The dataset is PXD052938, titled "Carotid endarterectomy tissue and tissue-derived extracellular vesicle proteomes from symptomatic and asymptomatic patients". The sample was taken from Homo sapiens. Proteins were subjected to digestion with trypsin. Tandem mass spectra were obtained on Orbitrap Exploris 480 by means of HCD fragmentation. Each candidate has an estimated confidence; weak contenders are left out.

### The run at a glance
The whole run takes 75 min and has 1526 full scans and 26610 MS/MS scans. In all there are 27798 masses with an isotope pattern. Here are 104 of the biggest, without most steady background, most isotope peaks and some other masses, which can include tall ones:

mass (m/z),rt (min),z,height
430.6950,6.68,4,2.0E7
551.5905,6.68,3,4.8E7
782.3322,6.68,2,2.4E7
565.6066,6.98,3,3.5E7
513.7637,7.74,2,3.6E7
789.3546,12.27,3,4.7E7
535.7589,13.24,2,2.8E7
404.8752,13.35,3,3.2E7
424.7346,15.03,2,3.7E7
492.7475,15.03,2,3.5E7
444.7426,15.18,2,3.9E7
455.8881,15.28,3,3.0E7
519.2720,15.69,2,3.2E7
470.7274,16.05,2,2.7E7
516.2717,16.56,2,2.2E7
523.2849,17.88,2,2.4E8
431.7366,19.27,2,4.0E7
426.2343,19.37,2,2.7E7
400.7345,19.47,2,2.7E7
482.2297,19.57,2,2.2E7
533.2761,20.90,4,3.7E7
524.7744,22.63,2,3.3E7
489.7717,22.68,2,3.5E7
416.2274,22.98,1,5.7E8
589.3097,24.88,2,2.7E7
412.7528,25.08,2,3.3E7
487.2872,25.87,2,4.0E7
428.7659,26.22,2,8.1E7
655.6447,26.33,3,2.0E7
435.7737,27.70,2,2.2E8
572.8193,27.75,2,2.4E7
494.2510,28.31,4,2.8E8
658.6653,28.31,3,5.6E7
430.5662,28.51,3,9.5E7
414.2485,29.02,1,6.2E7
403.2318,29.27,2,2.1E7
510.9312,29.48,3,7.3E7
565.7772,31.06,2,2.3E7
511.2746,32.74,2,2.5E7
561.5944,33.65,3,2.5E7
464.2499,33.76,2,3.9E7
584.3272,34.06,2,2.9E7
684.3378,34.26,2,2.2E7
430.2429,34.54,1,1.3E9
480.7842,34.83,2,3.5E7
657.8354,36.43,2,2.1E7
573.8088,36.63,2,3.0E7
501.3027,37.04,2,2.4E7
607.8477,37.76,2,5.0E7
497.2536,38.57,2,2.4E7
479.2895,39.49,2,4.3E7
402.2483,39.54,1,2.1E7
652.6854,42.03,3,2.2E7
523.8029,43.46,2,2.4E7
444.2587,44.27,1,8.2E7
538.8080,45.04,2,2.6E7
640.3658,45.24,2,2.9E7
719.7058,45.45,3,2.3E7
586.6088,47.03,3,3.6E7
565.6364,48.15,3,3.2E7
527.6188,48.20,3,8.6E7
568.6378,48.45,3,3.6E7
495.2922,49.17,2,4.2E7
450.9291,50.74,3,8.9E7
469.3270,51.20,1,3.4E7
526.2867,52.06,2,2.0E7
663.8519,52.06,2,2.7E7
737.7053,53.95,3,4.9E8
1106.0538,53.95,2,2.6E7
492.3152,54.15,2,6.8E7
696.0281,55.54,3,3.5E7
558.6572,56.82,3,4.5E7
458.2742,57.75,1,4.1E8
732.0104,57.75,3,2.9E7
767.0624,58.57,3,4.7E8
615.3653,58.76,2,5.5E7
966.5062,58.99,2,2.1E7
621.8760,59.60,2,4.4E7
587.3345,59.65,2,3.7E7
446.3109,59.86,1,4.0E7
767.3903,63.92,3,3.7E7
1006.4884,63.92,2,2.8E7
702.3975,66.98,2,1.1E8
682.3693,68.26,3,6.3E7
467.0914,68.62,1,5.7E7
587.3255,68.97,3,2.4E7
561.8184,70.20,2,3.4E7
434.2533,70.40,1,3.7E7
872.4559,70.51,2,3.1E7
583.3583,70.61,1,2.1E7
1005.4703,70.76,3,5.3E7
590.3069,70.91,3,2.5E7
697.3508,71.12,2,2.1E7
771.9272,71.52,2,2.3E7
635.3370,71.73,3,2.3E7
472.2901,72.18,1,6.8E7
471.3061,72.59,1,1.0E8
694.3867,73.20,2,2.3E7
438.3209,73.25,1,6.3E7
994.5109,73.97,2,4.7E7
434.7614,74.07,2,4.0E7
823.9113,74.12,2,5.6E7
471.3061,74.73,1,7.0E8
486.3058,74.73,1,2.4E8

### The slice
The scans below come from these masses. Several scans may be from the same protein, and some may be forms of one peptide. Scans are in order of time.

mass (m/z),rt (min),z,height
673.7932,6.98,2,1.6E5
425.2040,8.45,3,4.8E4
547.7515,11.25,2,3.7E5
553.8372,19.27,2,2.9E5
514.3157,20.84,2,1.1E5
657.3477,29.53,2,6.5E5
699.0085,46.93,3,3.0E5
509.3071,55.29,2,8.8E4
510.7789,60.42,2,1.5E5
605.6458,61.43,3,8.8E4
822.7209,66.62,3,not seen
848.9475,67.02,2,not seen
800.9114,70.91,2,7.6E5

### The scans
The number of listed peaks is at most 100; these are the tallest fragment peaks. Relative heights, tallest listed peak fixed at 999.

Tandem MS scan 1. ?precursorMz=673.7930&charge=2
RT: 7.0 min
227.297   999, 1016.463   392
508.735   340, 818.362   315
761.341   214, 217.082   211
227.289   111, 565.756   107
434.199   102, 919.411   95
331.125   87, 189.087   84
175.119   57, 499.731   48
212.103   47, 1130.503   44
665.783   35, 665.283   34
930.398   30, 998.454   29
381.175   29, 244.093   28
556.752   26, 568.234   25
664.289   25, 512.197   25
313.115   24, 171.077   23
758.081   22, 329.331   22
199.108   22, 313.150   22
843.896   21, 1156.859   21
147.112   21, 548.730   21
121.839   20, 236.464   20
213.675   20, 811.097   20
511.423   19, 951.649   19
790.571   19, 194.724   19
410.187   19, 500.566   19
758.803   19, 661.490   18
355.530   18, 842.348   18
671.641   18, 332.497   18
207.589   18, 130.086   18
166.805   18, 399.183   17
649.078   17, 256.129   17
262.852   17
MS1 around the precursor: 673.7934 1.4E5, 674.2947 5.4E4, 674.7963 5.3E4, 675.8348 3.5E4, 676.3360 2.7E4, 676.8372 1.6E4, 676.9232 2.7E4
Assignments: 175.119 y1 +R, 434.199 y4 +GSD, 664.289 y6 +TE, 761.341 y7 +P, 381.175 y7²⁺, 818.362 y8 +G, 919.411 y9 +T, 1016.463 y10 +P, 508.735 y10²⁺, 1130.503 y11 +N, 565.756 y11²⁺, 217.082 b2 +SE, 331.125 b3 +N, 998.454 y10-H2O, 499.731 y10-H2O²⁺, 556.752 y11-H2O²⁺, 313.115 b3-H2O, 512.197 b5-NH3, 568.234 b6-H2O, 189.087 a2, 665.283 precursor-NH3²⁺, 199.108 internal PT, 212.103 internal NP, 244.093 internal EN, 256.129 internal PTG, 313.150 internal NPT, 665.783 precursor-NH3²⁺ M+1
Putative peptide: SENPTGPTEGSDR - 0.99
Protein: Lysophosphatidic acid receptor 1 (LPAR1, Q92633)

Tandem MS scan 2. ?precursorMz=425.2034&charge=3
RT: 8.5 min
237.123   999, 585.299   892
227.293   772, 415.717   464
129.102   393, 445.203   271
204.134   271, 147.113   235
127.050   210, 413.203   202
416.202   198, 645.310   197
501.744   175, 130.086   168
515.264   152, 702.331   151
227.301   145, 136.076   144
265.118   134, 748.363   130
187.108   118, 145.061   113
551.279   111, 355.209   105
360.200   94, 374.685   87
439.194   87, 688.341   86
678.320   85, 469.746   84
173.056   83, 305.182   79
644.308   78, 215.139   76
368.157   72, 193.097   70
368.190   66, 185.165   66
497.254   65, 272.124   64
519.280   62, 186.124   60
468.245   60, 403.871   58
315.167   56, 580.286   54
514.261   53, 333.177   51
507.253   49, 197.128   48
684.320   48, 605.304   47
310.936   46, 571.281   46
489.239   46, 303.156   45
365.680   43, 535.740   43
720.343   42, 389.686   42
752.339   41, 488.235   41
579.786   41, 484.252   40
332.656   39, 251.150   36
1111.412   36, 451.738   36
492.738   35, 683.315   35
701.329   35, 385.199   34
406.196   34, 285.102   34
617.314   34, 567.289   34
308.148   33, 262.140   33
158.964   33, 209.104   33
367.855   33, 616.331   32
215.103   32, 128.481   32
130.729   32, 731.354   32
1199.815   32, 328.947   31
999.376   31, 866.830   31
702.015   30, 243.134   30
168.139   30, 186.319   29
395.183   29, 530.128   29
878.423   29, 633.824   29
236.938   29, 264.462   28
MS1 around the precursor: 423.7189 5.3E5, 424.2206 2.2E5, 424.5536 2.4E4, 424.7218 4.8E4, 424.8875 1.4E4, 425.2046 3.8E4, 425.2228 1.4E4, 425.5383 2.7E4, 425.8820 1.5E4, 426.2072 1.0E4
Assignments: 147.113 y1 +K, 204.134 y2 +G, 305.182 y3 +T, 468.245 y4 +Y, 605.304 y5 +H, 303.156 y5²⁺, 752.339 y6 +M[Oxidation], 445.203 y7²⁺ +H, 501.744 y8²⁺ +L, 551.279 y9²⁺ +V, 367.855 y9³⁺, 406.196 y10³⁺ +D, 173.056 b2 +GD, 272.124 b3 +V, 535.740 b9²⁺, 129.102 y1-H2O, 130.086 y1-NH3, 186.124 y2-H2O, 187.108 y2-NH3, 688.341 y6-CH4SO, 368.157 y6-NH3²⁺, 413.203 y7-CH4SO²⁺, 469.746 y8-CH4SO²⁺, 492.738 y8-H2O²⁺, 519.280 y9-CH4SO²⁺, 145.061 a2, 403.871 precursor-CH4SO³⁺, 497.254 internal VLHM[Oxidation], 136.076 imm(Y)
Putative peptide: GDVLHM[Oxidation]HYTGK - 0.99
Protein: Peptidyl-prolyl cis-trans isomerase FKBP2 (FKBP2, P26885)

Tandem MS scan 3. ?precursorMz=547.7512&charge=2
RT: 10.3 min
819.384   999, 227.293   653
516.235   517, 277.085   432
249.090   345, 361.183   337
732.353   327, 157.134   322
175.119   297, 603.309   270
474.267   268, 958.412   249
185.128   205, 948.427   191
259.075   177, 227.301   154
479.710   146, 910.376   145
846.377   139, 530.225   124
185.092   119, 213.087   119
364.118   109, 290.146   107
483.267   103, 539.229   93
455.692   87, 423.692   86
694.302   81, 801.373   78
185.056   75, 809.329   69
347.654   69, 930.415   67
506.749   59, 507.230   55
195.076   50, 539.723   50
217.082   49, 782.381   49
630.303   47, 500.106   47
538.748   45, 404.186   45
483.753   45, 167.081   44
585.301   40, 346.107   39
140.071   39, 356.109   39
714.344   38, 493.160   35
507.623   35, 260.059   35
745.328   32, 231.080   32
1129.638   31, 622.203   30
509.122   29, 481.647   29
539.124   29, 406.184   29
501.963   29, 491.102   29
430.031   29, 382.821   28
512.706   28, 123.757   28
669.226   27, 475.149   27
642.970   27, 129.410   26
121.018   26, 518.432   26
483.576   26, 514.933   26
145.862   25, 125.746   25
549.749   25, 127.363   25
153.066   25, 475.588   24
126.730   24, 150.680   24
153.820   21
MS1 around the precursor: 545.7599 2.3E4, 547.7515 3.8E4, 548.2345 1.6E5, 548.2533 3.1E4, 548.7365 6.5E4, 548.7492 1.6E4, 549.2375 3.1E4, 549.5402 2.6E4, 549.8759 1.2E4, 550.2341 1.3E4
Assignments: 175.119 y1 +R, 694.302 y5, 347.654 y5²⁺, 809.329 y6 +D, 910.376 y7 +T, 455.692 y7²⁺, 185.128 b2 +AL, 483.267 y4-CH4SO, 630.303 y5-CH4SO, 745.328 y6-CH4SO, 846.377 y7-CH4SO, 423.692 y7-CH4SO²⁺, 530.225 b5-H2O, 157.134 a2, 538.748 precursor-H2O²⁺
Putative peptide: ALTDM[Oxidation]PQM[Oxidation]R - 0.30; alternatively ALTDM[Oxidation]P[Oxidation]QMR - 0.05
Protein: Fibrinogen alpha chain (FGA, P02671), if the peptide is right

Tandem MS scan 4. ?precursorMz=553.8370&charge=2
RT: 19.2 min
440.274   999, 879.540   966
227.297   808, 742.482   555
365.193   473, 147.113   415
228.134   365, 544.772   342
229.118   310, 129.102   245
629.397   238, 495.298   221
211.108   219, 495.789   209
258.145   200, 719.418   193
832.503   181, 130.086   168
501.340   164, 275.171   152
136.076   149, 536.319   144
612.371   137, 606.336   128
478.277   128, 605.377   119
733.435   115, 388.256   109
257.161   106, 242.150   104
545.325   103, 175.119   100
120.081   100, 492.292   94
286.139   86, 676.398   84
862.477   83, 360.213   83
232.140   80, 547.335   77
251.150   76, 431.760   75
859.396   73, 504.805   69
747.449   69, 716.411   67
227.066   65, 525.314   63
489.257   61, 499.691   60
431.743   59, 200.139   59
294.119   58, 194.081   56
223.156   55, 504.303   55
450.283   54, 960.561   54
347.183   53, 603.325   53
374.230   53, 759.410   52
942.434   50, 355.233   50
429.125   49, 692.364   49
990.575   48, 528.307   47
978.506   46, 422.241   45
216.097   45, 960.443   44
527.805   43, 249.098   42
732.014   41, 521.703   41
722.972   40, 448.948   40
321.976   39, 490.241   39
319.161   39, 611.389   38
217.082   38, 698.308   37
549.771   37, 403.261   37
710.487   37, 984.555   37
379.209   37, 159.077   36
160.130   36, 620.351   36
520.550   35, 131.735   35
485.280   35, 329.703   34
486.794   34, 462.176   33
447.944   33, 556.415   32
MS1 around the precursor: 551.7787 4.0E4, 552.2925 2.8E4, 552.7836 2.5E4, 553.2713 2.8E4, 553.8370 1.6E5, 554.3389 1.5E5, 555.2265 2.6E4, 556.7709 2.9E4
Assignments: 147.113 y1 +K, 275.171 y2 +Q, 388.256 y3 +L, 501.340 y4 +L, 629.397 y5 +Q, 742.482 y6 +I, 879.540 y7 +H, 440.274 y7²⁺, 504.303 y8²⁺ +Q, 228.134 b2 +VQ, 365.193 b3 +H, 478.277 b4 +I, 606.336 b5 +Q, 719.418 b6 +L, 360.213 b6²⁺, 832.503 b7 +L, 960.561 b8 +Q, 129.102 y1-H2O, 130.086 y1-NH3, 257.161 y2-H2O, 258.145 y2-NH3, 612.371 y5-NH3, 431.760 y7-NH3²⁺, 990.575 y8-NH3, 495.789 y8-NH3²⁺, 211.108 b2-NH3, 347.183 b3-H2O, 200.139 a2, 450.283 a4, 545.325 precursor-NH3²⁺, 223.156 internal HI-CO, 242.150 internal IQ, 251.150 internal HI, 355.233 internal IQL, 379.209 internal QHI, 492.292 internal HIQL, 504.805 y8²⁺ M+1
Putative peptide: VQHIQLLQK - 0.99
Protein: Fibrinogen alpha chain (FGA, P02671)

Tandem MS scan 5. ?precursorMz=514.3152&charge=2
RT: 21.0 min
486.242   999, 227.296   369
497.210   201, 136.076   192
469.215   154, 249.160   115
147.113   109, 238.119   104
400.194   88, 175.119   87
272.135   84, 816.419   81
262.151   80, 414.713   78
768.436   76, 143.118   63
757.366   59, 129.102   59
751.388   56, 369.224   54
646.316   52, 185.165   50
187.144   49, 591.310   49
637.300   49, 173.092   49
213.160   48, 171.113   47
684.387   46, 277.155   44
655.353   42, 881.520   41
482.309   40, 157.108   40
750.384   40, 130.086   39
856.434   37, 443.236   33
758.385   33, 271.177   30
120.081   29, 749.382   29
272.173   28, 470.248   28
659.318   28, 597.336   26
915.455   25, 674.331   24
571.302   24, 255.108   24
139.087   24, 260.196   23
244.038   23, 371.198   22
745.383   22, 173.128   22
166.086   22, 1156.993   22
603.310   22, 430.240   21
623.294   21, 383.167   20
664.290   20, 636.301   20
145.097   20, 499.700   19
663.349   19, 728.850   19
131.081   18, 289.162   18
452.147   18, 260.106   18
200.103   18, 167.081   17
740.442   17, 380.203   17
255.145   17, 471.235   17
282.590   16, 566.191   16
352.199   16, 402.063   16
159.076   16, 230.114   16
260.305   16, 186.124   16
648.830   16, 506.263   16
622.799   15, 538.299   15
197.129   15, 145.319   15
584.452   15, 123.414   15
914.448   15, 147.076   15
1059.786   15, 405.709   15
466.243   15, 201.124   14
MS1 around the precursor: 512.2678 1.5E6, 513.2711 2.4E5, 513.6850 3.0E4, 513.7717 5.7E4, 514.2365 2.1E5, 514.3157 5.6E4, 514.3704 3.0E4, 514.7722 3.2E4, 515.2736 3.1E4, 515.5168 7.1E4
Assignments: 147.113 y1 +K, 260.196 y2 +L, 272.135 b2 +RD, 400.194 b3 +Q, 471.235 b4 +A, 655.353 b6 +IA, 768.436 b7 +L, 881.520 b8 +L, 129.102 y1-H2O, 130.086 y1-NH3, 255.108 b2-NH3, 383.167 b3-NH3, 443.236 a4, 740.442 a7
Putative peptide: RDQAIALLK - 0.80
Protein: Tensin-2 (TNS2, Q63HR2), if the peptide is right

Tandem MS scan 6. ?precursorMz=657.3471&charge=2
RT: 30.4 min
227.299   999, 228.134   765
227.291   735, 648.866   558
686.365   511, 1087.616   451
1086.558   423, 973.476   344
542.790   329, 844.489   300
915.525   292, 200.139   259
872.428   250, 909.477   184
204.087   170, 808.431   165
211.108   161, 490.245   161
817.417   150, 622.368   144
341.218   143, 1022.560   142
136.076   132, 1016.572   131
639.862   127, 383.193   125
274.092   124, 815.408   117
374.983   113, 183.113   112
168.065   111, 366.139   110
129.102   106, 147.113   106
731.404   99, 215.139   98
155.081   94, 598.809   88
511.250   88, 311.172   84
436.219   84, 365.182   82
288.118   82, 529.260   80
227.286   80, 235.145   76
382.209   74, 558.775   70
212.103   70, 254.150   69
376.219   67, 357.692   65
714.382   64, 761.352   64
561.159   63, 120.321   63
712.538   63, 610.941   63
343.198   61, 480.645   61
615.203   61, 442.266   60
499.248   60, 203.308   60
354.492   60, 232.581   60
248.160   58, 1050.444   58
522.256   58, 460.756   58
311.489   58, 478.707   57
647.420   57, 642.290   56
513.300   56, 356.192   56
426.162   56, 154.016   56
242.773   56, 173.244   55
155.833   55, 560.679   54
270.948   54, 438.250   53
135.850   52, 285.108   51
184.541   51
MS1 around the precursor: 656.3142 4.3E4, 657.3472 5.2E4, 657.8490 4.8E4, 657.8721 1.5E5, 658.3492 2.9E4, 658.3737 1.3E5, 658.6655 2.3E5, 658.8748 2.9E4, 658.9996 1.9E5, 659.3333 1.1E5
Assignments: 490.245 y4, 686.365 y6 +PV, 815.408 y7 +E, 872.428 y8 +G, 973.476 y9 +T, 1086.558 y10 +L, 228.134 b2 +VQ, 341.218 b3 +L, 442.266 b4 +T, 622.368 y6-CH4SO, 808.431 y8-CH4SO, 909.477 y9-CH4SO, 1022.560 y10-CH4SO, 598.809 y11-H2O²⁺, 211.108 b2-NH3, 200.139 a2, 288.118 internal TGE, 343.198 internal QLT, 383.193 internal GEPV
Putative peptide: VQLTGEPVPM[Oxidation]AR - 0.99
Protein: Poliovirus receptor (PVR, P15151)
Probably co-isolated: QVATALQNLQTK, charge 2, m/z 657.87; its peaks: 147.113 y1, 248.160 y2, 376.219 y3, 731.404 y6, 844.489 y7, 915.525 y8, 1016.572 y9, 1087.616 y10

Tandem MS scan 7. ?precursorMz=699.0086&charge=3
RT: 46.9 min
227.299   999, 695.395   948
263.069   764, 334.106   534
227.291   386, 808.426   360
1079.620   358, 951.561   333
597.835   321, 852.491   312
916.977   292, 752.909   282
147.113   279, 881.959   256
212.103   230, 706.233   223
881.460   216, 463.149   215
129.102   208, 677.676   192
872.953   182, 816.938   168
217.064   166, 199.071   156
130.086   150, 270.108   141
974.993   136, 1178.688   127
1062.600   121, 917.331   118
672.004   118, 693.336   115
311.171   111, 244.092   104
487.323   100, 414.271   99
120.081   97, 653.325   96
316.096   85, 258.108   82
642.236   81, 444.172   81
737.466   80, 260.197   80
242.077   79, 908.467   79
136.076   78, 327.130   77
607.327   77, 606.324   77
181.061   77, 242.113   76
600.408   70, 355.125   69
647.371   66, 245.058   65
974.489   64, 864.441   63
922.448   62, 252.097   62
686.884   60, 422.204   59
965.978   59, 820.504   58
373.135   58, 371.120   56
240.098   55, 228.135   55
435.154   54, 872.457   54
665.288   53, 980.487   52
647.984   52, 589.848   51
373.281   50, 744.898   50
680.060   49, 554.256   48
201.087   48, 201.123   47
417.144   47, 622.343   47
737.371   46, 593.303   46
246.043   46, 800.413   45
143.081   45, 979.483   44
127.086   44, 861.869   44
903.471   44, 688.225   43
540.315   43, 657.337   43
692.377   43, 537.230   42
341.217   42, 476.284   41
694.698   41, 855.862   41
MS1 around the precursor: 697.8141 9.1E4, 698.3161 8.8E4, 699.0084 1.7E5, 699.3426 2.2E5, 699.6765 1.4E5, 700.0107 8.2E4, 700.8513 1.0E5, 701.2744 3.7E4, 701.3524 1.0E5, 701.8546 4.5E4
Assignments: 147.113 y1 +K, 260.197 y2 +L, 373.281 y3 +L, 487.323 y4 +N, 600.408 y5 +L, 737.466 y6 +H, 852.491 y7 +D, 951.561 y8 +V, 476.284 y8²⁺, 1079.620 y9 +Q, 540.315 y9²⁺, 1178.688 y10 +V, 589.848 y10²⁺, 695.395 y12²⁺ +PN, 752.909 y13²⁺ +D, 816.938 y14²⁺ +Q, 881.460 y15²⁺ +E, 916.977 y16²⁺ +A, 974.489 y17²⁺ +D, 263.069 b2 +M[Oxidation]D, 334.106 b3 +A, 463.149 b4 +E, 706.233 b6 +QD, 917.331 b8 +PN, 861.869 b15²⁺, 129.102 y1-H2O, 130.086 y1-NH3, 1062.600 y9-NH3, 686.884 y12-NH3²⁺, 808.426 y14-NH3²⁺, 872.457 y15-H2O²⁺, 872.953 y15-NH3²⁺, 908.467 y16-NH3²⁺, 965.978 y17-NH3²⁺, 199.071 b2-CH4SO, 245.058 b2-H2O, 270.108 b3-CH4SO, 316.096 b3-H2O, 642.236 b6-CH4SO, 688.225 b6-H2O, 435.154 a4, 677.676 precursor-CH4SO³⁺, 693.336 precursor-NH3³⁺, 201.087 internal AE, 212.103 internal PN, 228.135 internal VQ, 240.098 internal EQ-H2O, 244.092 internal QD, 258.108 internal EQ, 311.171 internal PNV, 327.130 internal DPN, 341.217 internal LNL, 355.125 internal EQD-H2O, 373.135 internal EQD, 444.172 internal DAEQ, 653.325 internal PNVQVD, 881.959 y15²⁺ M+1, 974.993 y17²⁺ M+1
Putative peptide: M[Oxidation]DAEQDPNVQVDHLNLLK - 0.99
Protein: Nucleobindin-1 (NUCB1, Q02818)

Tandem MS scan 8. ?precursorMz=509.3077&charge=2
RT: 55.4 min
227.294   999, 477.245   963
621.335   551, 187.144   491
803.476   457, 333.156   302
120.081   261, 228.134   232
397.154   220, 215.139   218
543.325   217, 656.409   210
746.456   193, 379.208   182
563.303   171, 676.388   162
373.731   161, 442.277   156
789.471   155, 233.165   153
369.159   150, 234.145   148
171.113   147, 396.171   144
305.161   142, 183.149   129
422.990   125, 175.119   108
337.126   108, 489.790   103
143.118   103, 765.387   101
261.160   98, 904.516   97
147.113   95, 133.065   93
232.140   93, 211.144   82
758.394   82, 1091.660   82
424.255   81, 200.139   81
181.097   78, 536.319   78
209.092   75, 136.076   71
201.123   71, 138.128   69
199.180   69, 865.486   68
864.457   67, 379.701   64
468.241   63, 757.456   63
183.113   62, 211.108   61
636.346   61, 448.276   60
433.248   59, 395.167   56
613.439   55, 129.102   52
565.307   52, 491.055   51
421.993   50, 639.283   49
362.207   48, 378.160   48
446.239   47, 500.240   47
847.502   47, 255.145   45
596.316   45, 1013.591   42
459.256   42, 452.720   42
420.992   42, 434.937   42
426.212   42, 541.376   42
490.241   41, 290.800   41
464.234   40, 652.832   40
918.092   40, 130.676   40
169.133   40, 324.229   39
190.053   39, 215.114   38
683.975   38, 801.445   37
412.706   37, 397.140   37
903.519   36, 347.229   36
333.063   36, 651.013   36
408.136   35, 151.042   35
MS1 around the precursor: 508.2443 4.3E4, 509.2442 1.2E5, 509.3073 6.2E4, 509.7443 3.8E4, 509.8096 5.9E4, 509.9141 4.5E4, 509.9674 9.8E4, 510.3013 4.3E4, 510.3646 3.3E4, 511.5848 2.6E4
Assignments: 175.119 y1 +R, 442.277 y4 +GLP, 543.325 y5 +T, 656.409 y6 +I, 803.476 y7 +F, 215.139 b2 +TL, 362.207 b3 +F, 255.145 y2-NH3, 187.144 a2, 120.081 imm(F)
Putative peptide: TLFITGLPR - 0.99
Protein: Mechanosensitive cation channel TMEM63A (TMEM63A, O94886)
Probably co-isolated: EPPLLLGVLHPNTK, charge 3, m/z 509.97; its peaks: 147.113 y1, 459.256 y4, 596.316 y5, 865.486 y8, 1091.660 y10

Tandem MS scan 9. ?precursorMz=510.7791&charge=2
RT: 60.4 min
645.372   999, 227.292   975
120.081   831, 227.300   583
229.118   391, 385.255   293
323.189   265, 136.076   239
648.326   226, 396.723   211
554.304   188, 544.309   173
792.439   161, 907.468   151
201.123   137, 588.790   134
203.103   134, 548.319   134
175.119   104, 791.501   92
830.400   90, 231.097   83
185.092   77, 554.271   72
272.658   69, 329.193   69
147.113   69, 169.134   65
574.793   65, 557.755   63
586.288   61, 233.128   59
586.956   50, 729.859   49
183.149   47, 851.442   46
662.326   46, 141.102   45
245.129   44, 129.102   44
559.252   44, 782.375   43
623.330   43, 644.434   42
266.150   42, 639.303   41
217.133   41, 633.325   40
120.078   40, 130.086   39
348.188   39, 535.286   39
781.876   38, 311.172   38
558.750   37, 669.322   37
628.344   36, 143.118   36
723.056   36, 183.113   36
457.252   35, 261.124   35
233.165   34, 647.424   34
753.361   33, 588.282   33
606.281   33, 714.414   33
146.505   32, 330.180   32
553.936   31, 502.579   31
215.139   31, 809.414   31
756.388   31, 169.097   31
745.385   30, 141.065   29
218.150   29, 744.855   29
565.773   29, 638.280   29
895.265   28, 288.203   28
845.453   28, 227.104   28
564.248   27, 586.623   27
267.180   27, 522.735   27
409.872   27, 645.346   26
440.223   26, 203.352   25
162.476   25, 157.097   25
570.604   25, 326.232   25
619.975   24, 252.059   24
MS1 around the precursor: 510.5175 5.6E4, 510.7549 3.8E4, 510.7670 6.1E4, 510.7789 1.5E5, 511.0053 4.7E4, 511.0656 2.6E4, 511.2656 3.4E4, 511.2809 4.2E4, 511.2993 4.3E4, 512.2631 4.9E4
Assignments: 175.119 y1 +R, 288.203 y2 +L, 385.255 y3 +P, 548.319 y4 +Y, 645.372 y5 +P, 323.189 y5²⁺, 792.439 y6 +F, 396.723 y6²⁺, 907.468 y7 +D, 229.118 b2 +LD, 266.150 y4-NH3²⁺, 628.344 y5-NH3, 201.123 a2, 348.188 a3, 217.133 internal FP-CO, 233.128 internal PY-CO, 245.129 internal FP, 261.124 internal PY, 120.081 imm(F), 136.076 imm(Y)
Putative peptide: LDFPYPLR - 0.99
Protein: Neurogenic locus notch homolog protein 3 (NOTCH3, Q9UM47)

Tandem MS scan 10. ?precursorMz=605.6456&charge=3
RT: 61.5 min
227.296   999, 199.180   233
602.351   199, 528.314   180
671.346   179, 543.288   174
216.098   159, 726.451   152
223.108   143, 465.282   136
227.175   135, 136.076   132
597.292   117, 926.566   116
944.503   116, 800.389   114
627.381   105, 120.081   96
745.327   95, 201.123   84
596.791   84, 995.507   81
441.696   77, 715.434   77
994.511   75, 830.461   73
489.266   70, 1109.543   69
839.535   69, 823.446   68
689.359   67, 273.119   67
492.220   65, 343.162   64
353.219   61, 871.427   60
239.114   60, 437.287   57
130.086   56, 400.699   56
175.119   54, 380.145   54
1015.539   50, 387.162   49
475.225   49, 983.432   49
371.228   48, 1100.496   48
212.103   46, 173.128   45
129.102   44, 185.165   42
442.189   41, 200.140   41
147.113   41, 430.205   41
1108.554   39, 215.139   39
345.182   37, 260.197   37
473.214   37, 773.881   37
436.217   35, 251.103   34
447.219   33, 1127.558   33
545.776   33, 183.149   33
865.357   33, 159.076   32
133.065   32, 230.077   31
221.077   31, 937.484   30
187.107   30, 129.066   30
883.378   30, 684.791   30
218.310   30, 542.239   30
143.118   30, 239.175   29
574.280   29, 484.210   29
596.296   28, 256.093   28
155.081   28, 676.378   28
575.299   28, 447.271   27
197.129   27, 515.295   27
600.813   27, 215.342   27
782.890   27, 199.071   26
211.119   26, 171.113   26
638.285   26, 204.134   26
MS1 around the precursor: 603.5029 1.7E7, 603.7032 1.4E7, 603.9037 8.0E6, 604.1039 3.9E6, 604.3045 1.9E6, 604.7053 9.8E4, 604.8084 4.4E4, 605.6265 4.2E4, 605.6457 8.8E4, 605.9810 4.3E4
Assignments: 147.113 y1 +K, 260.197 y2 +L, 489.266 y4 +NN[Deamidated], 602.351 y5 +L, 715.434 y6 +I, 830.461 y7 +D, 944.503 y8 +N, 1015.539 y9 +A, 430.205 b4, 543.288 b5 +L, 671.346 b6 +Q, 800.389 b7 +E, 400.699 b7²⁺, 871.427 b8 +A, 436.217 b8²⁺, 1100.496 b10 +ND, 129.102 y1-H2O, 130.086 y1-NH3, 1127.558 y10-NH3, 542.239 b10-NH3²⁺, 515.295 a5, 343.162 internal NDI
Putative peptide: GRDTLQEANDILNN[Deamidated]LK - 0.50; alternatively GRDTLQEANDILN[Deamidated]NLK - 0.45
Protein: Laminin subunit gamma-1 (LAMC1, P11047)

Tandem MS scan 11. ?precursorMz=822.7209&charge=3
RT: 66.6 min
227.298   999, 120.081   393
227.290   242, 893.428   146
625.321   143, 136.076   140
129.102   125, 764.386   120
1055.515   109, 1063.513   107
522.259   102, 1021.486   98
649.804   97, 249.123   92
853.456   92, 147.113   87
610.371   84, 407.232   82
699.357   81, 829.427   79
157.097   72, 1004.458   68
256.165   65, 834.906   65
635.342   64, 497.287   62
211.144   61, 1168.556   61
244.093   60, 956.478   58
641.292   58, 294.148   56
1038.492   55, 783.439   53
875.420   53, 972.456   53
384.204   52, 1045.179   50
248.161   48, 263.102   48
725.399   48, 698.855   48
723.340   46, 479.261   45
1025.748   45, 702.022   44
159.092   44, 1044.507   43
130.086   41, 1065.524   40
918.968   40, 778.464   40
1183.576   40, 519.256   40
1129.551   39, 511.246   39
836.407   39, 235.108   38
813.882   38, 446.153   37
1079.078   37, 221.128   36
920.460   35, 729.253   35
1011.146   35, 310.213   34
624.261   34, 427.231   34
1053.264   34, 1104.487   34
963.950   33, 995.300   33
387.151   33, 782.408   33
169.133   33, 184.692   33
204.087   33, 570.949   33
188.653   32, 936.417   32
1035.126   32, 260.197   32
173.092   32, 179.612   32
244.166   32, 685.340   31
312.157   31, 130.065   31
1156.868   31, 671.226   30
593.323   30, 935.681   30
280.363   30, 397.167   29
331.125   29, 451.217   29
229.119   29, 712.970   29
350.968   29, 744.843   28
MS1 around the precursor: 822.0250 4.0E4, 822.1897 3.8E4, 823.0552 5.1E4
Assignments: 147.113 y1 +K, 294.148 y2 +M[Oxidation], 407.232 y3 +L, 522.259 y4 +D, 635.342 y5 +L, 764.386 y6 +E, 893.428 y7 +E, 1021.486 y8 +Q, 511.246 y8²⁺, 1168.556 y9 +F, 384.204 b3 +FVH, 497.287 b4 +L, 610.371 b5 +L, 725.399 b6 +D, 853.456 b7 +Q, 427.231 b7²⁺, 1055.515 b9 +SD, 1183.576 b10 +Q, 649.804 b11²⁺ +D, 723.340 b12²⁺ +F, 129.102 y1-H2O, 130.086 y1-NH3, 829.427 y7-CH4SO, 875.420 y7-H2O, 1004.458 y8-NH3, 1038.492 b9-NH3, 519.256 b9-H2O²⁺, 641.292 b11-NH3²⁺, 963.950 b16-H2O²⁺, 331.125 internal DQS, 387.151 internal QEE, 446.153 internal DQSD, 479.261 internal HLLD, 120.081 imm(F)
Putative peptide: FVHLLDQSDQDFQEELDLM[Oxidation]K - 0.99
Protein: Ras GTPase-activating-like protein IQGAP1 (IQGAP1, P46940)

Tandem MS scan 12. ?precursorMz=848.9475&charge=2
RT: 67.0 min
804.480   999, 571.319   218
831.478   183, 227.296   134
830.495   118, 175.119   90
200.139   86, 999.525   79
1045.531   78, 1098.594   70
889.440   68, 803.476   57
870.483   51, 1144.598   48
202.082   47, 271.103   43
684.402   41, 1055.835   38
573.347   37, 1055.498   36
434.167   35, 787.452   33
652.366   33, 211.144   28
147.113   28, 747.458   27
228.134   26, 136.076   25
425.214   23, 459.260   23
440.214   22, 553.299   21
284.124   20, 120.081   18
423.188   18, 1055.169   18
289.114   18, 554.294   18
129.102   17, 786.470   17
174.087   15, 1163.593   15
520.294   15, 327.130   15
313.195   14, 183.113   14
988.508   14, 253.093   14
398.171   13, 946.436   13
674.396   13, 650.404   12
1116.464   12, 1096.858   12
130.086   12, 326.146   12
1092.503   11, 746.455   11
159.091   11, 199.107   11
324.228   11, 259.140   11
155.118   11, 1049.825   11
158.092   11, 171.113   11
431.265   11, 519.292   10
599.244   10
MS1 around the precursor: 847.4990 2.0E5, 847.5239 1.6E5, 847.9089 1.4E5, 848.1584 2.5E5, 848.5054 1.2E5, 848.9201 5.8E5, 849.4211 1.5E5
Assignments: 147.113 y1 +K, 889.440 y8, 988.508 y9 +V, 1045.531 y10 +G, 1144.598 y11 +V, 327.130 b3 +NDP, 440.214 b4 +L, 553.299 b5 +L, 652.366 b6 +V, 129.102 y1-H2O, 130.086 y1-NH3, 423.188 b4-NH3, 202.082 a2, 120.081 imm(F)
Putative peptide: NDPLLVGVPASENPFK - 0.90
Protein: Guanine nucleotide-binding protein G(I)/G(S)/G(O) subunit gamma-7 (GNG7, O60262)
Probably co-isolated: NSSYFVEWIPNNVK, charge 2, m/z 848.92; its peaks: 289.114 b3, 571.319 y5, 599.244 b5, 684.402 y6, 870.483 y7, 999.525 y8, 1098.594 y9

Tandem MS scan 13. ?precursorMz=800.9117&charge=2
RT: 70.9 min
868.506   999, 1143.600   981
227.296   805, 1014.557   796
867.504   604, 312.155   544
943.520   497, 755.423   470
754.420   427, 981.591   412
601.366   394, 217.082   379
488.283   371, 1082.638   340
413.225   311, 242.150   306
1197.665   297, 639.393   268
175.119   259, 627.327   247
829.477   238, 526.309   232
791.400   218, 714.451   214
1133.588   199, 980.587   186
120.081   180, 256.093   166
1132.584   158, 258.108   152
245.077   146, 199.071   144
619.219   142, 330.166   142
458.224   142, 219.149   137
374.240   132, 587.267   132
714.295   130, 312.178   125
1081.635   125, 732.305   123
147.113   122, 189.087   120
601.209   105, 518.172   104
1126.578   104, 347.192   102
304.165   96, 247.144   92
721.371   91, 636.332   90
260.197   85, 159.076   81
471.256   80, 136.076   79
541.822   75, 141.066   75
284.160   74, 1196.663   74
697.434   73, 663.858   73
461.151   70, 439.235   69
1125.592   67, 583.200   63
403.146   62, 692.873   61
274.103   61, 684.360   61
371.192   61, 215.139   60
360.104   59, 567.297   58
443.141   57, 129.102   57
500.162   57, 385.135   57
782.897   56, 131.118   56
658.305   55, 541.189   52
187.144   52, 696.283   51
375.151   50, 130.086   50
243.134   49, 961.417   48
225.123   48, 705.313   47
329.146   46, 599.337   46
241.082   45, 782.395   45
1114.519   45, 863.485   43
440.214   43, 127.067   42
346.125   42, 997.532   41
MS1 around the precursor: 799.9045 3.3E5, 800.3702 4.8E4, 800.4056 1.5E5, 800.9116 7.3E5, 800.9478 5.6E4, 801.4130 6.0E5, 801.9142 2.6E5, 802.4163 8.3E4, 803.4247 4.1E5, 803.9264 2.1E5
Assignments: 147.113 y1 +K, 260.197 y2 +L, 374.240 y3 +N, 488.283 y4 +N, 601.366 y5 +L, 714.451 y6 +I, 829.477 y7 +D, 943.520 y8 +N, 1014.557 y9 +A, 1143.600 y10 +E, 636.332 y11²⁺ +Q, 692.873 y12²⁺ +L, 217.082 b2 +DT, 330.166 b3 +L, 458.224 b4 +Q, 587.267 b5 +E, 658.305 b6 +A, 129.102 y1-H2O, 130.086 y1-NH3, 471.256 y4-NH3, 997.532 y9-NH3, 1125.592 y10-H2O, 1126.578 y10-NH3, 627.327 y11-H2O²⁺, 684.360 y12-NH3²⁺, 199.071 b2-H2O, 312.155 b3-H2O, 440.214 b4-H2O, 189.087 a2, 329.146 internal QEA, 371.192 internal LQE
Putative peptide: DTLQEANDILNNLK - 0.99
Protein: Laminin subunit gamma-1 (LAMC1, P11047)

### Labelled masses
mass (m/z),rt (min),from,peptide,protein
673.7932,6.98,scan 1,SENPTGPTEGSDR,LPAR1
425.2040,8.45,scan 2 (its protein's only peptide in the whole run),GDVLHM[Oxidation]HYTGK,FKBP2 (rests on one peptide)
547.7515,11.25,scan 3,ALTDM[Oxidation]PQM[Oxidation]R (only a guess),"FGA, if the peptide is right"
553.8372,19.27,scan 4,VQHIQLLQK,FGA
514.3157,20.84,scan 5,RDQAIALLK (uncertain),"TNS2, if the peptide is right"
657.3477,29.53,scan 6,VQLTGEPVPM[Oxidation]AR,PVR
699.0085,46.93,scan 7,M[Oxidation]DAEQDPNVQVDHLNLLK,NUCB1
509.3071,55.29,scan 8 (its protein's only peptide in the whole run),TLFITGLPR,TMEM63A (rests on one peptide)
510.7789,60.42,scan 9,LDFPYPLR,NOTCH3
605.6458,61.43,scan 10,GRDTLQEANDILNN[Deamidated]LK (site uncertain),LAMC1
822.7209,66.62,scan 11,FVHLLDQSDQDFQEELDLM[Oxidation]K,IQGAP1
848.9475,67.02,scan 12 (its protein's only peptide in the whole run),NDPLLVGVPASENPFK,GNG7 (rests on one peptide)
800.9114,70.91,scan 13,DTLQEANDILNNLK,LAMC1

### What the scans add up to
- Scans 10 and 13: 2 peptides of Laminin subunit gamma-1 (LAMC1, P11047). These scans cover residues 1356-1371 of its 1609 residues.